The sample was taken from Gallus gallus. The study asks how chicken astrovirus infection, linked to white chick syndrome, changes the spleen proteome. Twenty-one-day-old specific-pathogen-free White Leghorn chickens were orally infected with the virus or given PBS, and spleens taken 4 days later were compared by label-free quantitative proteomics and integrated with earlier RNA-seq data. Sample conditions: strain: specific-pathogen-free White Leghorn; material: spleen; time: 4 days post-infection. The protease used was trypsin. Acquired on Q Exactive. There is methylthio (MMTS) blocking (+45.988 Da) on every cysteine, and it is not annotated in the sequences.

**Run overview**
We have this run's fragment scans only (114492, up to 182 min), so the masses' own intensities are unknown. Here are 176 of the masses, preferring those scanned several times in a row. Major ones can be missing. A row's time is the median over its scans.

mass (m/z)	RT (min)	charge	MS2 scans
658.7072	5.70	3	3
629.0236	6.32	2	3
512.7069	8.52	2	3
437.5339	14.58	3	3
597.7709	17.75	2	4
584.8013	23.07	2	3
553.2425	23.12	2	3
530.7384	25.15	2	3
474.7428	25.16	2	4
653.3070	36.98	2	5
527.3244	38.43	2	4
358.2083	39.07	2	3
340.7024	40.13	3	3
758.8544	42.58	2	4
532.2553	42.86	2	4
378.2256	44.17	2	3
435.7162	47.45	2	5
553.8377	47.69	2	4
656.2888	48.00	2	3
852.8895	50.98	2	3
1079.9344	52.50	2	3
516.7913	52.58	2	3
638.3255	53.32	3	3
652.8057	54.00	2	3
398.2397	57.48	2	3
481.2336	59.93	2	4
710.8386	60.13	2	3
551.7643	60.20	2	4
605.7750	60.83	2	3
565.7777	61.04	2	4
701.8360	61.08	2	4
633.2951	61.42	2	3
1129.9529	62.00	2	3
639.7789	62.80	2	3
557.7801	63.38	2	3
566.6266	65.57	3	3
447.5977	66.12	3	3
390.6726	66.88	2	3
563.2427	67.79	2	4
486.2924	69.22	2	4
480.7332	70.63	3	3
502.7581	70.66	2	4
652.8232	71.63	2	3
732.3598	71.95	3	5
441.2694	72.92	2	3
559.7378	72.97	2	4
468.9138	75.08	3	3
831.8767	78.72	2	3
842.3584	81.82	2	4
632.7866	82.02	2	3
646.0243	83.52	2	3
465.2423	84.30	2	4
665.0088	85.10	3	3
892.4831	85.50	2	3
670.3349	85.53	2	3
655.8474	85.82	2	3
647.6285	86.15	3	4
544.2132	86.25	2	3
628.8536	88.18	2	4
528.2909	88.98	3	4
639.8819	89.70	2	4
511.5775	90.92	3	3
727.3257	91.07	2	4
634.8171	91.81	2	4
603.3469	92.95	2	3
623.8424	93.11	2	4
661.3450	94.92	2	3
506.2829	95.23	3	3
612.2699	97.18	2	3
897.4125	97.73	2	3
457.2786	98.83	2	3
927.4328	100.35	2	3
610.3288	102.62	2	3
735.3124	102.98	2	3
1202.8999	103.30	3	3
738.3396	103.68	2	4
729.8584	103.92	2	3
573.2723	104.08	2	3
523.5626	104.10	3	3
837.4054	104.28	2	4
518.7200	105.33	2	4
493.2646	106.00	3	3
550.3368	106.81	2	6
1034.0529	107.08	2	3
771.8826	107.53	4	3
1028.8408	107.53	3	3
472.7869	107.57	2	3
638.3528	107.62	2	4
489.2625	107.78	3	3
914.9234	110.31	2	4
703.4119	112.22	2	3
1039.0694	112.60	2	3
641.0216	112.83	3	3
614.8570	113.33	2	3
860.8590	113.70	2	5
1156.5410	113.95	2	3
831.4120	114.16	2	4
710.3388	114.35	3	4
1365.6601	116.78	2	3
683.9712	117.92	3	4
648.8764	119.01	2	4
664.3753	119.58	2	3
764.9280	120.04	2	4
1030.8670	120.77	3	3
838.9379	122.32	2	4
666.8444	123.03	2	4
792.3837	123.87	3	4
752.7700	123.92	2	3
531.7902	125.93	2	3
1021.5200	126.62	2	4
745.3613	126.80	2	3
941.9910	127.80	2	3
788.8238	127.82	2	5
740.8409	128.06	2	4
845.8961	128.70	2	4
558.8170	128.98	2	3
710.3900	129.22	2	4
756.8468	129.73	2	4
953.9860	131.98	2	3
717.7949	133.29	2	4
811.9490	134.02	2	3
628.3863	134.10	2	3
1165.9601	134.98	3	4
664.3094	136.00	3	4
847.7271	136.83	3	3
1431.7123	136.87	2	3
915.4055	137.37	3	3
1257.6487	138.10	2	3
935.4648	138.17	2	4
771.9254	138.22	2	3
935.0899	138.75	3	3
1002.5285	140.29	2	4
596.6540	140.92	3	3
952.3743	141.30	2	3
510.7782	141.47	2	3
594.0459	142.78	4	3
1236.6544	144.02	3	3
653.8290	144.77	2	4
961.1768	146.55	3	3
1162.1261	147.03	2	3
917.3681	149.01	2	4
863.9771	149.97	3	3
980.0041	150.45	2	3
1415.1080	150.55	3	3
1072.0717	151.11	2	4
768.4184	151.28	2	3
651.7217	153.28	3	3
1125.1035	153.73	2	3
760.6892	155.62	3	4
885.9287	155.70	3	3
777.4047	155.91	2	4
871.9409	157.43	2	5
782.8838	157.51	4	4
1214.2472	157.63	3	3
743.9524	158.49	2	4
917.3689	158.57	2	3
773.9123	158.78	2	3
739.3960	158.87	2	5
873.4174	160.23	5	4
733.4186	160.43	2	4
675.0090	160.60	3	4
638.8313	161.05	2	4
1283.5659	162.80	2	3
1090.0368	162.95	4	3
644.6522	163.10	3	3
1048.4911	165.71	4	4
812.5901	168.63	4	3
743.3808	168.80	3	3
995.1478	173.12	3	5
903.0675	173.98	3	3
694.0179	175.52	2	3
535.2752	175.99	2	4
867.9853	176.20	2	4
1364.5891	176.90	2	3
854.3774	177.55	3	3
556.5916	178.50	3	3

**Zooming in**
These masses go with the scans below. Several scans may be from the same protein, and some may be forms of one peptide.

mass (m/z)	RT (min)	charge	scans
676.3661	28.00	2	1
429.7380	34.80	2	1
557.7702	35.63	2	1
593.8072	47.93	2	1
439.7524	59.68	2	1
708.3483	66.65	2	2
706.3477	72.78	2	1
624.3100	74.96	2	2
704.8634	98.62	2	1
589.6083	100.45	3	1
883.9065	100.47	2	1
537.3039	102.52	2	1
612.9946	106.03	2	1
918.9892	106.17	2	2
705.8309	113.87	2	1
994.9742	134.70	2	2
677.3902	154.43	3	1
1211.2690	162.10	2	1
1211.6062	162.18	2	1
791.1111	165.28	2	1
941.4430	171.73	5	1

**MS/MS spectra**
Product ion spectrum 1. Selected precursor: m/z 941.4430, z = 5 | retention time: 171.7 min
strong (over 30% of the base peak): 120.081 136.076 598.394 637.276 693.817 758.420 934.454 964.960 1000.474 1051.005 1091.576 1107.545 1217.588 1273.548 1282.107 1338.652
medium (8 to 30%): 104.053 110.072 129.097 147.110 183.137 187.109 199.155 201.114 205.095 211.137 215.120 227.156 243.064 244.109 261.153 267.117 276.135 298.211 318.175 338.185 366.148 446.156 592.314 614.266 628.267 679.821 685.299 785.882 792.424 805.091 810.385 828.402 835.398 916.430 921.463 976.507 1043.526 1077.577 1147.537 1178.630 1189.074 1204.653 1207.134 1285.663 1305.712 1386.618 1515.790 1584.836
Peak assignments: nothing assigned
Likeliest peptide: unassigned

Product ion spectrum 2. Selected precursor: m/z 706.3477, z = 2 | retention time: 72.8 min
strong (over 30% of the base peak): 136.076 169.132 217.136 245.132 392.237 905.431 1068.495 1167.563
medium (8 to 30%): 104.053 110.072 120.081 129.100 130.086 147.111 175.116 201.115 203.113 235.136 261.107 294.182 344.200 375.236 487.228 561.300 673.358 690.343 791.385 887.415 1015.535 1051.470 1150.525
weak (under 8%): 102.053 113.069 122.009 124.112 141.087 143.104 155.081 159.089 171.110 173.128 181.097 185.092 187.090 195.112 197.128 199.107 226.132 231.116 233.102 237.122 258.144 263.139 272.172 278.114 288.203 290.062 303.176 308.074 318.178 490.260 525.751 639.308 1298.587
Peak assignments: immonium M (104.053), immonium Y (136.076), y1 (175.116), a2 (217.136), MV internal (231.116), b2 (245.132), VY internal (263.139), YN internal (278.114), y2 (288.203), b3 (344.200), y3 (375.236), y4 (490.260), y9-H2O^2 (525.751), y5 (561.300), y6 (690.343), y7 (791.385), y8-H2O (887.415), y8 (905.431), y9-NH3 (1051.470), y9 (1068.495), y10-NH3 (1150.525), y10 (1167.563), y11 (1298.587)
Likeliest peptide: LMVYNTEADSIR
P(correct): 99%
Competing matches: nothing close
From: PDZ GRASP-type domain-containing protein (RCJMB04_12o17, Q5ZK65)

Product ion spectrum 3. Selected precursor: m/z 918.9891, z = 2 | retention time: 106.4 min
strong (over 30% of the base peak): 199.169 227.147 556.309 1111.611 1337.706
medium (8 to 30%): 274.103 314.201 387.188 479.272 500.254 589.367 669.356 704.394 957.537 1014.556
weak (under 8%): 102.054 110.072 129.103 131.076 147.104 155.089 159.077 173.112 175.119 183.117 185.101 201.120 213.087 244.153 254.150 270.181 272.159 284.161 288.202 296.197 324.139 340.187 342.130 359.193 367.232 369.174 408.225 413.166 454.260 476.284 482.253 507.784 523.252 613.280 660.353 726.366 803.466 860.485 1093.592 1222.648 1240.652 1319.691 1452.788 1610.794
Peak assignments: immonium E (102.054), SA internal (159.077), y1 (175.119), DP internal (213.087), PGV internal (254.150), LSA internal (272.159), SAD internal (274.103), y2 (288.202), b3-H2O (296.197), DPE internal (342.130), b4-H2O (367.232), PGVD internal (369.174), LSAD internal (387.188), PGPGV internal (408.225), ADPE internal (413.166), y4 (476.284), y9^2 (479.272), y10^2 (507.784), PGPGVD internal (523.252), y11^2 (556.309), y5 (589.367), y13-H2O^2 (660.353), y13^2 (669.356), y6 (704.394), b7 (726.366), y7 (803.466), y8 (860.485), y9 (957.537), y10 (1014.556), y11-H2O (1093.592), y11 (1111.611), y12-H2O (1222.648), y12 (1240.652), y13-H2O (1319.691), y13 (1337.706), y16 (1610.794)
Likeliest peptide: LLSADPEPGPGVDLSTLR
P(correct): 99%
Competing matches: nothing close
From: Cathelicidin-2 (CATHL2, Q2IAL7)

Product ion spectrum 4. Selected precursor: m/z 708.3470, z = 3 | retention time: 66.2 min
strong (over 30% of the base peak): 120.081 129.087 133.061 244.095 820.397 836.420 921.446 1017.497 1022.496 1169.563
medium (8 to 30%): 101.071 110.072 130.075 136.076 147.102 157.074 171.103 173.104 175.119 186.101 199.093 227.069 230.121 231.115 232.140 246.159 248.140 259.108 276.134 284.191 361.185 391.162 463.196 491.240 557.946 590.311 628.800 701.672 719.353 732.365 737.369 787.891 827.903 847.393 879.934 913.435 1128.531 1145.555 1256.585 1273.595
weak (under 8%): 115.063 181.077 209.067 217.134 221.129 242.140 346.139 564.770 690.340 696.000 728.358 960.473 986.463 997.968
Peak assignments: a1 (101.071), immonium F (120.081), y1 (175.119), y2 (232.140), a2 (248.140), b2-NH3 (259.108), b2 (276.134), b3-NH3 (346.139), y3 (361.185), y10-NH3^2 (564.770), y11-NH3^2 (628.800), precursor-H2O^3 (701.672), y13-H2O^2 (728.358), y6 (732.365), y13^2 (737.369), y14^2 (787.891), y15-NH3^2 (827.903), y15^2 (836.420), y7 (847.393), y16^2 (879.934), y8 (960.473), y9 (1017.497), y10-NH3 (1128.531), y10 (1145.555), y11-NH3 (1256.585)
Likeliest peptide: QFSSPTSLQQGLDNKEEGR at M+2
P(correct): 99%
Competing matches: nothing close
From: Translation initiation factor eIF2B subunit gamma (EIF2B3, A0A8V1A9P4)

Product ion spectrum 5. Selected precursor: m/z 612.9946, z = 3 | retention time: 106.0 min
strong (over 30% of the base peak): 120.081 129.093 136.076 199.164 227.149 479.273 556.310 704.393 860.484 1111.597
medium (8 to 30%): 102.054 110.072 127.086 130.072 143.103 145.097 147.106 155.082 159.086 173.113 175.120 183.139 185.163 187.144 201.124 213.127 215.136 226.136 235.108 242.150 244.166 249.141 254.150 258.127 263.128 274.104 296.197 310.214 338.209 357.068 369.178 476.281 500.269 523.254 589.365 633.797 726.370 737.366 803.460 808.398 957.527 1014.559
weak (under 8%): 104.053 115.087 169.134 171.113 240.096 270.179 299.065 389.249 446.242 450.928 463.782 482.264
Same neutral mass as scan 3, at another charge and at about the same time. The peaks in common include that scan's y6, y7, y8, y9, y9^2, y10, y11 and y11^2.
Peak assignments: immonium E (102.054), y1 (175.120), PGV internal (254.150), SAD internal (274.104), b3-H2O (296.197), PGVD internal (369.178), y3 (389.249), y4 (476.281), y9^2 (479.273), b5-H2O (482.264), b5 (500.269), y11^2 (556.310), y5 (589.365), y6 (704.393), b7 (726.370), y7 (803.460), y8 (860.484), y9 (957.527), y10 (1014.559), y11 (1111.597)
Likeliest peptide: LLSADPEPGPGVDLSTLR
P(correct): 99%
Competing matches: nothing close
From: Cathelicidin-2 (CATHL2, Q2IAL7)

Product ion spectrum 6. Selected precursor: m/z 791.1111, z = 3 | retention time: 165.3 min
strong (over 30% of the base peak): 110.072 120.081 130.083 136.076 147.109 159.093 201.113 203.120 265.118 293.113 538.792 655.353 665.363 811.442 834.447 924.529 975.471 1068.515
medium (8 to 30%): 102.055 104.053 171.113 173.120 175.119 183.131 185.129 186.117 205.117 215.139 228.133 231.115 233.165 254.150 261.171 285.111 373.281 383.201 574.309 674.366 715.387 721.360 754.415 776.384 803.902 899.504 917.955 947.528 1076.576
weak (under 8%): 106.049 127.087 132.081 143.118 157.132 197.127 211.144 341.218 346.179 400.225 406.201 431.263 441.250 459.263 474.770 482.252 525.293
Peak assignments: immonium E (102.055), immonium H (110.072), y1 (175.119), GVP internal (254.150), y3-NH3 (383.201), y3 (400.225), b11^2 (538.792), b12^2 (574.309), y6 (655.353), b14-H2O^2 (665.363), b14^2 (674.366), b8 (721.360), y7 (754.415), y8 (811.442), b9 (834.447), y9 (924.529), b10 (947.528), b11 (1076.576)
Likeliest peptide: AGGHLDGILLEAVTVLGVPSAPQR at M+1
P(correct): 99%
Competing matches: nothing close
From: Lysosomal alpha-glucosidase (GAA, A0A8V1ALI6)

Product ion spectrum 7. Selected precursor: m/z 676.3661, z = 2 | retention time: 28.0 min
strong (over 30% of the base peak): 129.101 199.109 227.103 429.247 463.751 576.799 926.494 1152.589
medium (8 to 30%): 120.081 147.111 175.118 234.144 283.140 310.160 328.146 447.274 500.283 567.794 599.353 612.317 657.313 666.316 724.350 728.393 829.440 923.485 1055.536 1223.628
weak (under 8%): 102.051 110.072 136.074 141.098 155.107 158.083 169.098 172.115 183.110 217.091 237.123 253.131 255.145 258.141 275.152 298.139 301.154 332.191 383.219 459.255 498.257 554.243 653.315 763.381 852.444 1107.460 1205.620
Peak assignments: y1-H2O (129.101), y1 (147.111), AP internal (169.098), b2-NH3 (183.110), PT internal (199.109), PE internal (227.103), PGQ internal (283.140), APE internal (298.139), y3 (332.191), y4 (429.247), y9^2 (463.751), PTEVA internal (498.257), y5 (500.283), PEPTE internal (554.243), y11-H2O^2 (567.794), y11^2 (576.799), y6 (599.353), y12^2 (612.317), PEPTEV internal (653.315), y7 (728.393), y8 (829.440), b8 (852.444), b9 (923.485), y9 (926.494), y10 (1055.536), y11 (1152.589), b12 (1205.620), y12 (1223.628)
Likeliest peptide: KAPEPTEVAPGQK
P(correct): 99%
Competing matches: nothing close
From: Translation initiation factor eIF2B subunit gamma (EIF2B3, A0A8V1A9P4)

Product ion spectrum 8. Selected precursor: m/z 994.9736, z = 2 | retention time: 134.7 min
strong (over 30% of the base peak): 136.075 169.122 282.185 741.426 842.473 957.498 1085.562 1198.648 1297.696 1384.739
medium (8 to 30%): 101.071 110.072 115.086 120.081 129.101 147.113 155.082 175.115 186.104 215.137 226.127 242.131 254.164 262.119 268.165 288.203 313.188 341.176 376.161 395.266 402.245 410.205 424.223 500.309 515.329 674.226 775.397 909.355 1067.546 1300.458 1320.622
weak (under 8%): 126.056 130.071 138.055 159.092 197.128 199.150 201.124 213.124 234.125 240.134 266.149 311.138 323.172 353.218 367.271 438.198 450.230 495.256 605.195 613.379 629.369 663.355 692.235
Peak assignments: immonium Q (101.071), GP internal (155.082), PV internal (197.128), y2 (288.203), y3 (402.245), y4 (515.329), b7-H2O (674.226), b7 (692.235), y6 (741.426), y7 (842.473), y8 (957.498), y9-H2O (1067.546), y9 (1085.562), y10 (1198.648), y11 (1297.696), y12 (1384.739)
Likeliest peptide: DCSGPVSVLQDTPEINLR
P(correct): 99%
Competing matches: nothing close
From: Cathelicidin-2 (CATHL2, Q2IAL7)

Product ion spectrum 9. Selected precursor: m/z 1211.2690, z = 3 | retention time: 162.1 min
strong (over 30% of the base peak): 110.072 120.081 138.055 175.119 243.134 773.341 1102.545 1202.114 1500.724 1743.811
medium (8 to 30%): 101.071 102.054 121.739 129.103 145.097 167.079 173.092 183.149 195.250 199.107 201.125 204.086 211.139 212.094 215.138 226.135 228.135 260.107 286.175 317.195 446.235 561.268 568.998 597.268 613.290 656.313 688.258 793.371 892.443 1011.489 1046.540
Peak assignments: immonium Q (101.071), immonium E (102.054), immonium F (120.081), a2 (145.097), b2 (173.092), y1 (175.119), TV internal (201.125), LE-CO internal (215.138), IN internal (228.135), LE internal (243.134), b3 (286.175), y3 (317.195), y4 (446.235), y5 (561.268), b6-H2O (613.290), y7 (773.341), y20^2 (1102.545), y27^2 (1500.724)
Likeliest peptide: TALETDPQNQETVLINSFESSLAQLKPDDEAAR at M+1
P(correct): 90%
Competing matches: nothing close
From: PDZ GRASP-type domain-containing protein (RCJMB04_12o17, Q5ZK65)

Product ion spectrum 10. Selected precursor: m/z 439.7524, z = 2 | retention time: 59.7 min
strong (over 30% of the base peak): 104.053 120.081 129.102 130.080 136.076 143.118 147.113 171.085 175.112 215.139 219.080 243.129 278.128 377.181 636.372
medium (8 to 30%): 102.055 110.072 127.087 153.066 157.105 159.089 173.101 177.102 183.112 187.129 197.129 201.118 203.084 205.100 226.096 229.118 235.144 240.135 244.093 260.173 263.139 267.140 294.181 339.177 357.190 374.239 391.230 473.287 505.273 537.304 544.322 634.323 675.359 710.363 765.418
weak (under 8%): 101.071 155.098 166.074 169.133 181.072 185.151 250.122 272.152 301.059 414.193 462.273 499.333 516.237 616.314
Peak assignments: immonium E (102.055), y1-H2O (129.102), immonium Y (136.076), y1 (147.113), a2 (215.139), b2 (243.129), y3 (374.239), VYN internal (377.181), b4 (505.273), y4 (537.304), y5 (636.372), y6 (765.418)
Likeliest peptide: LEVYNIK
P(correct): 99%
Competing matches: nothing close
From: PDZ GRASP-type domain-containing protein (RCJMB04_12o17, Q5ZK65)

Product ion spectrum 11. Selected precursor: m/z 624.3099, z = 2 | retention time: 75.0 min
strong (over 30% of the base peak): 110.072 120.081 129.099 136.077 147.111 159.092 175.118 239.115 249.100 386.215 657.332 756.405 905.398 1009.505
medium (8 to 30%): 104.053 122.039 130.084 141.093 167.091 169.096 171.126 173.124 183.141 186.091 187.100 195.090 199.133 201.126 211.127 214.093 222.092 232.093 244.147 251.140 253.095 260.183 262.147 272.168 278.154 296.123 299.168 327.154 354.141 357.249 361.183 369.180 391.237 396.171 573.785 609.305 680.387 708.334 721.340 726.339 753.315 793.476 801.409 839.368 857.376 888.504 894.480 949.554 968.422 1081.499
Peak assignments: immonium M (104.053), immonium H (110.072), y1-NH3 (130.084), y1 (147.111), b2 (239.115), y2 (278.154), b3 (354.141), y3 (391.237), y10^2 (573.785), y5 (609.305), b7-H2O (708.334), b7 (726.339), b8-H2O (839.368), b8 (857.376), y8 (894.480), y9 (1009.505)
Likeliest peptide: THDATLSMLMK
P(correct): 99%
Competing matches: nothing close
From: Translation initiation factor eIF2B subunit gamma (EIF2B3, A0A8V1A9P4)
Probably co-isolated: SGSLCVGVDPNR, 2+, precursor 625.29. Ions: y1 (175.118), b3 (232.093), y3 (386.215), y6 (657.332), y8 (905.398)

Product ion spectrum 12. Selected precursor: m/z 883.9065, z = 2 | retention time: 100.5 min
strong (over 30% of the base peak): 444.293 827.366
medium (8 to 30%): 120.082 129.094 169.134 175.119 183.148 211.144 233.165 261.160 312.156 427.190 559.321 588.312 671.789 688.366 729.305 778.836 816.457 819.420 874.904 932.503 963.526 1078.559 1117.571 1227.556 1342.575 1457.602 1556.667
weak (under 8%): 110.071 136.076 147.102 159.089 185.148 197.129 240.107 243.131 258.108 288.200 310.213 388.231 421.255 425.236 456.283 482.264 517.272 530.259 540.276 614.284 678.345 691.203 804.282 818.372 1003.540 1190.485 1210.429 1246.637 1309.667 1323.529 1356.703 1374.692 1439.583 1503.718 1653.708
Peak assignments: immonium F (120.082), PV-CO internal (169.134), y1 (175.119), a2 (183.148), PV internal (197.129), b2 (211.144), y2 (288.200), b3 (310.213), PVD internal (312.156), b4 (425.236), y4 (444.293), y8^2 (482.264), b5 (540.276), y5 (559.321), y10^2 (614.284), y11^2 (671.789), y6 (688.366), PVDDCD internal (691.203), y12^2 (729.305), y13^2 (778.836), b7 (804.282), y7 (816.457), y14-H2O^2 (818.372), y14^2 (827.366), precursor-H2O^2 (874.904), y8 (963.526), y9 (1078.559), b10-H2O (1190.485), y10 (1227.556), b11 (1323.529), y11 (1342.575), y12-H2O (1439.583), y12 (1457.602), y13 (1556.667), y14 (1653.708)
Likeliest peptide: LPVDDCDFKEN(deam)GVIR
P(correct): 99%
Competing matches: nothing close
From: Cathelicidin-2 (CATHL2, Q2IAL7)

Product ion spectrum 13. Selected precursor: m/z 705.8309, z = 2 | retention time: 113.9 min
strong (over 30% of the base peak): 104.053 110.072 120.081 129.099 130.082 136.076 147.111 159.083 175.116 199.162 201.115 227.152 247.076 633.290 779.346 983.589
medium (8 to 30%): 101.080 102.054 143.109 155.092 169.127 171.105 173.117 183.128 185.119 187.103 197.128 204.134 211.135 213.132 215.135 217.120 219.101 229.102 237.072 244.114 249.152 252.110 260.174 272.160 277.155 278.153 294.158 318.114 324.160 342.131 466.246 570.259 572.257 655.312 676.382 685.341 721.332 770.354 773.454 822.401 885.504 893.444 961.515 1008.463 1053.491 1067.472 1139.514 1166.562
Peak assignments: immonium M (104.053), immonium H (110.072), immonium Y (136.076), y1 (147.111), b3 (272.160), MDA internal (318.114), y9^2 (570.259), y4 (572.257), y11^2 (655.312), y5 (685.341), y6 (822.401), y7 (893.444), y8 (1008.463), y9 (1139.514)
Likeliest peptide: TGLMDAHLYCLK
P(correct): 99%
Competing matches: nothing close
From: Translation initiation factor eIF2B subunit gamma (EIF2B3, A0A8V1A9P4)

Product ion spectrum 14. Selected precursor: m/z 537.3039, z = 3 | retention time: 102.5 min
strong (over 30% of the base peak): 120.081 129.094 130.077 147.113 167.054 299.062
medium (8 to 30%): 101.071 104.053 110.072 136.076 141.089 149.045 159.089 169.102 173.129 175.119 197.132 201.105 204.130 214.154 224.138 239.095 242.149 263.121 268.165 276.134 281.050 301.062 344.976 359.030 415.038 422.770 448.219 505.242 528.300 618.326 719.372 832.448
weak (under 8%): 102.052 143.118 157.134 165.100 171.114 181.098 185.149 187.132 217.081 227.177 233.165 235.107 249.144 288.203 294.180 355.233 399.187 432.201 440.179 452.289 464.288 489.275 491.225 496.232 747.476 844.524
Peak assignments: nothing assigned
Likeliest peptide: unknown

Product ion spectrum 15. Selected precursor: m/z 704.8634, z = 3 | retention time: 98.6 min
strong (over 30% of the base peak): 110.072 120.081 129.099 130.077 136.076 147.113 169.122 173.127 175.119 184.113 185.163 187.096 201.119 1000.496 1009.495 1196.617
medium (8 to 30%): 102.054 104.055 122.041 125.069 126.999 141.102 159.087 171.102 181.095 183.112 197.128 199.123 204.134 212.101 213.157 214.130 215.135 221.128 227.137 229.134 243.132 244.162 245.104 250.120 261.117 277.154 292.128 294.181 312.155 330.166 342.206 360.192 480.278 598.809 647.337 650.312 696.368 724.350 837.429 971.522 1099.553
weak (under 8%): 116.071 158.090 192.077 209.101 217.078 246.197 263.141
Peak assignments: nothing assigned
Likeliest peptide: unassigned

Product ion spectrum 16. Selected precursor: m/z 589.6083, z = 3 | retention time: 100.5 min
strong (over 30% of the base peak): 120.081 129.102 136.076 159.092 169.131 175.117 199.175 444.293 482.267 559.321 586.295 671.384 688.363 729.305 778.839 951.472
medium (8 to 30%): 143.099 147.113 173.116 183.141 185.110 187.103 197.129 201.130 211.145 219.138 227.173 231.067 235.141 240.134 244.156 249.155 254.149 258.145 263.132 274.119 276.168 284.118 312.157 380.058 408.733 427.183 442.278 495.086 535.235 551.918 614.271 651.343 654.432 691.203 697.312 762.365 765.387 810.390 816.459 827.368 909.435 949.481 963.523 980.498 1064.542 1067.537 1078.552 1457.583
Same neutral mass as scan 12, in a different charge state and at about the same time. The peaks in common include scan 12's y6, y7, y8, y8^2, y9, y12^2, y13^2 and y14^2.
Peak assignments: immonium F (120.081), y1 (175.117), b2 (211.145), PVD internal (312.157), DDC internal (380.058), y7^2 (408.733), PVDD internal (427.183), y4 (444.293), y8^2 (482.267), DDCD internal (495.086), y5 (559.321), y6 (688.363), PVDDCD internal (691.203), y12^2 (729.305), y13^2 (778.839), y7 (816.459), y14^2 (827.368), y8 (963.523), y9 (1078.552)
Likeliest peptide: LPVDDCDFKEN(deam)GVIR
P(correct): 99%
Competing matches: nothing close
From: Cathelicidin-2 (CATHL2, Q2IAL7)

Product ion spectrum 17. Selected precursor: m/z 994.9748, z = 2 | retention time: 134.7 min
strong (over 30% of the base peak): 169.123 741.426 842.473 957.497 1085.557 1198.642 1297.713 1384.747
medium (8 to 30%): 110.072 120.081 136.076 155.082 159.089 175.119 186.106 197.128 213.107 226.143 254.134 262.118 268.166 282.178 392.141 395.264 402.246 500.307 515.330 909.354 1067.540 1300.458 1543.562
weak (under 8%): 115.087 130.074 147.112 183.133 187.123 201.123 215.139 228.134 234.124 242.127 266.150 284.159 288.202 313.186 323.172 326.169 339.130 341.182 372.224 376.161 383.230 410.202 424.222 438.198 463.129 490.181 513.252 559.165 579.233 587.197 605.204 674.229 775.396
The same precursor as scan 8 and at about the same time. Shared peaks include scan 8's y4, y6, y7, y8, y9, y10, y11 and y12.
Peak assignments: GP internal (155.082), y1 (175.119), PV internal (197.128), IN internal (228.134), PVS-H2O internal (266.150), PVS internal (284.159), y2 (288.202), SGPV internal (341.182), PVSV internal (383.230), y3 (402.246), y4 (515.330), b6-H2O (587.197), b6 (605.204), b7-H2O (674.229), y6 (741.426), y7 (842.473), y8 (957.497), y9-H2O (1067.540), y9 (1085.557), y10 (1198.642), y11 (1297.713), y12 (1384.747)
Likeliest peptide: DCSGPVSVLQDTPEINLR
P(correct): 99%
Competing matches: nothing close
From: Cathelicidin-2 (CATHL2, Q2IAL7)

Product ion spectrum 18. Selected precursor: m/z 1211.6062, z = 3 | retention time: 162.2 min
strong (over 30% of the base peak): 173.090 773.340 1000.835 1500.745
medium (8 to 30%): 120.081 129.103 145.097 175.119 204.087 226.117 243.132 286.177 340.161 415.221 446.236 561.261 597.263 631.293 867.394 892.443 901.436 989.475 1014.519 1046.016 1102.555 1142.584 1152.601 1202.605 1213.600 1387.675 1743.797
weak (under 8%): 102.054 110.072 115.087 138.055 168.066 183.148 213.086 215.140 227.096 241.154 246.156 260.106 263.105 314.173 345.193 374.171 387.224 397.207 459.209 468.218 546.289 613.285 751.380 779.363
Peak assignments: immonium E (102.054), immonium F (120.081), a2 (145.097), b2 (173.090), y1 (175.119), DP internal (213.086), LE-CO internal (215.140), PQ internal (226.117), LE internal (243.132), y2 (246.156), b3 (286.177), PQN internal (340.161), a4 (387.224), b4-H2O (397.207), b4 (415.221), y4 (446.236), LETD internal (459.209), PQNQ internal (468.218), y5 (561.261), PQNQE internal (597.263), b6-H2O (613.285), b6 (631.293), y7 (773.340), y8 (901.436), y18^2 (989.475), y9 (1014.519), y19^2 (1046.016), y20^2 (1102.555), y10 (1142.584), y22^2 (1202.605), y11 (1213.600), y14 (1500.745)
Likeliest peptide: TALETDPQNQETVLINSFESSLAQLKPDDEAAR at M+2
P(correct): 85%
Competing matches: nothing close
From: PDZ GRASP-type domain-containing protein (RCJMB04_12o17, Q5ZK65)

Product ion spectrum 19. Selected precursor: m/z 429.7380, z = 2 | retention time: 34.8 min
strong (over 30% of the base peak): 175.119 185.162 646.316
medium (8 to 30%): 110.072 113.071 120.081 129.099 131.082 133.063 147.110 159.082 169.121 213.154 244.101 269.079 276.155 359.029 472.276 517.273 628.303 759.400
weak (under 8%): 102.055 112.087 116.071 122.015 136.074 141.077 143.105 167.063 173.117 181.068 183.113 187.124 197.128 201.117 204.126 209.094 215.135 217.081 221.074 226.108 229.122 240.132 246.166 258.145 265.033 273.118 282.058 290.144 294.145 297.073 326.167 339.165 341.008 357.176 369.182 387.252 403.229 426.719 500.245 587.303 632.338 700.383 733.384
Peak assignments: immonium E (102.055), immonium R-NH3 (112.087), y1 (175.119), y2-NH3 (273.118), y2 (290.144), IEN-H2O internal (339.165), IEN internal (357.176), y3 (403.229), y4-NH3 (500.245), y4 (517.273), y5-H2O (628.303), y5 (646.316), y6 (759.400)
Likeliest peptide: VIENLDR
P(correct): 99%
Competing matches: nothing close
From: BASH/BLNK N-terminal associated protein 1 (BNAS1, Q25QX5)

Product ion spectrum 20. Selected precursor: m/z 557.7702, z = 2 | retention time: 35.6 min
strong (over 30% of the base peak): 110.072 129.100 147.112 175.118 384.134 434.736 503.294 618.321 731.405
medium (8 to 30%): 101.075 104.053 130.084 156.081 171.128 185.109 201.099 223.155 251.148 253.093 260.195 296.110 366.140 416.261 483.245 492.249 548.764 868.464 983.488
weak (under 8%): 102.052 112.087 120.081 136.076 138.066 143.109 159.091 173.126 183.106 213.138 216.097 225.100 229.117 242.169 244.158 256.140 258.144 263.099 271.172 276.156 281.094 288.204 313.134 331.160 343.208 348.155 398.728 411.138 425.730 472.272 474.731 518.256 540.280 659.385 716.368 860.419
Peak assignments: immonium M (104.053), immonium H (110.072), immonium R-NH3 (112.087), y1 (175.118), SQ internal (216.097), HL-CO internal (223.155), DH-CO internal (225.100), LD internal (229.117), HL internal (251.148), DH internal (253.093), y2 (288.204), b3 (384.134), y3 (416.261), y7-H2O^2 (425.730), y7^2 (434.736), y8-H2O^2 (483.245), y8^2 (492.249), y4 (503.294), precursor-H2O^2 (548.764), y5 (618.321), y6 (731.405), y7 (868.464), y8 (983.488)
Likeliest peptide: MDHLDSQIR
P(correct): 99%
Competing matches: nothing close
From: BASH/BLNK N-terminal associated protein 1 (BNAS1, Q25QX5)

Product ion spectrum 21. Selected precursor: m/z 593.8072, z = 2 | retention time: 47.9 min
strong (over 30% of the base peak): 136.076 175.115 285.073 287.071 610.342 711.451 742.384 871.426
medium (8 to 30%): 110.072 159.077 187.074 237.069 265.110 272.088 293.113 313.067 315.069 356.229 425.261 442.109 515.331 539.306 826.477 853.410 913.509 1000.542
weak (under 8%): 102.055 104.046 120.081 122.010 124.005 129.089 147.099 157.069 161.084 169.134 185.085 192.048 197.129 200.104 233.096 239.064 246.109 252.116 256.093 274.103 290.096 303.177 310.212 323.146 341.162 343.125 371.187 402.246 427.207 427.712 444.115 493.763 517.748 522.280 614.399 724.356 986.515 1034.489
Peak assignments: a2 (159.077), b2 (187.074), a3 (246.109), b3-H2O (256.093), SSD-H2O internal (272.088), b3 (274.103), SSD internal (290.096), y2 (303.177), PVL internal (310.212), b4-H2O (343.125), y6^2 (356.229), y3 (402.246), y4 (515.331), y5 (614.399), y6 (711.451), y7 (826.477), y8 (913.509), y9 (1000.542)
Likeliest peptide: DASSDPVLVQR
P(correct): 99%
Competing matches: nothing close
From: Cathelicidin-2 (CATHL2, Q2IAL7)

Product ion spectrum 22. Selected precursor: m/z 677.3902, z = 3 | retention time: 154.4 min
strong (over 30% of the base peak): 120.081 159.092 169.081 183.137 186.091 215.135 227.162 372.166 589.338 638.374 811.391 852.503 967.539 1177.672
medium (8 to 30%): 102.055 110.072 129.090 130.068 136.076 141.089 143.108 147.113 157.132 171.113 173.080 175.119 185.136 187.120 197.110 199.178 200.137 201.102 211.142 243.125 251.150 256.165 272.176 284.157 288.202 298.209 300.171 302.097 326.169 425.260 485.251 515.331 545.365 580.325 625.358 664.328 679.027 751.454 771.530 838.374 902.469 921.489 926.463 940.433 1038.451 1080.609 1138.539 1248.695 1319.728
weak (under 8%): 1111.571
Peak assignments: immonium H (110.072), immonium W (159.092), y1 (175.119), LAA internal (256.165), y2 (288.202), PLD internal (326.169), b3 (372.166), y3 (425.260), b4 (485.251), b5-H2O (580.325), y10^2 (589.338), y5 (638.374), y6 (751.454), y7 (852.503), y8 (967.539), y9 (1080.609), y10 (1177.672), y11 (1248.695), y12 (1319.728)
Likeliest peptide: GQWILLAAPLDTINVHIR
P(correct): 99%
Competing matches: nothing close
From: Lysosomal alpha-glucosidase (GAA, A0A8V1ALI6)
Probably co-isolated: DGELEFCGLLGR, 2+, precursor 677.81. Ions: b3 (302.097), y5 (515.331), y6 (664.328), y7 (811.391), y8 (940.433)

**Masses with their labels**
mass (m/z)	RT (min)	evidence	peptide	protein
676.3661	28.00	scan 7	KAPEPTEVAPGQK	EIF2B3
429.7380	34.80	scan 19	VIENLDR	BNAS1
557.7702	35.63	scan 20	MDHLDSQIR	BNAS1
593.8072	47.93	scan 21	DASSDPVLVQR	CATHL2
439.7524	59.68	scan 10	LEVYNIK	PDZ GRASP-type domain-containing protein (Q5ZK65)
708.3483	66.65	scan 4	QFSSPTSLQQGLDNKEEGR at M+2	EIF2B3
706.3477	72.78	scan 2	LMVYNTEADSIR	PDZ GRASP-type domain-containing protein (Q5ZK65)
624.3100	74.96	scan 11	THDATLSMLMK	EIF2B3
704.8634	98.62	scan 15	unassigned	-
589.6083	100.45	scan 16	LPVDDCDFKEN(deam)GVIR	CATHL2
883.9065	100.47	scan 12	LPVDDCDFKEN(deam)GVIR	CATHL2
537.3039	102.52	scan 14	unassigned	-
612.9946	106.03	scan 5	LLSADPEPGPGVDLSTLR	CATHL2
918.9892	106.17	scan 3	LLSADPEPGPGVDLSTLR	CATHL2
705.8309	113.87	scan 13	TGLMDAHLYCLK	EIF2B3
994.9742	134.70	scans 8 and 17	DCSGPVSVLQDTPEINLR	CATHL2
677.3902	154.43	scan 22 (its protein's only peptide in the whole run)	GQWILLAAPLDTINVHIR	GAA (rests on one peptide)
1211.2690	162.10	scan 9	TALETDPQNQETVLINSFESSLAQLKPDDEAAR at M+1	PDZ GRASP-type domain-containing protein (Q5ZK65)
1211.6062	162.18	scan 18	TALETDPQNQETVLINSFESSLAQLKPDDEAAR at M+2	PDZ GRASP-type domain-containing protein (Q5ZK65)
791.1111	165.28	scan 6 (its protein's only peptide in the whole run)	AGGHLDGILLEAVTVLGVPSAPQR at M+1	GAA (rests on one peptide)
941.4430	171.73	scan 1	unassigned	-

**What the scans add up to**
- Scans 2, 9, 10 and 18: 3 peptides of PDZ GRASP-type domain-containing protein (RCJMB04_12o17, Q5ZK65). These scans cover residues 69-75, 163-174 and 382-414 of its 426 residues.
- Scans 3, 5, 8, 12, 16, 17 and 21: 4 peptides of Cathelicidin-2 (CATHL2, Q2IAL7). These scans cover residues 47-64, 81-113 and 116-126 of its 154 residues.
- Scans 4, 7, 11 and 13: 4 peptides of Translation initiation factor eIF2B subunit gamma (EIF2B3, A0A8V1A9P4). These scans cover residues 164-187, 238-249 and 277-295 of its 495 residues.
- Scans 6 and 22: 2 peptides of Lysosomal alpha-glucosidase (GAA, A0A8V1ALI6). These scans cover residues 733-750 and 823-846 of its 883 residues.
- Scans 19 and 20: 2 peptides of BASH/BLNK N-terminal associated protein 1 (BNAS1, Q25QX5). These scans cover residues 210-218 and 227-233 of its 237 residues.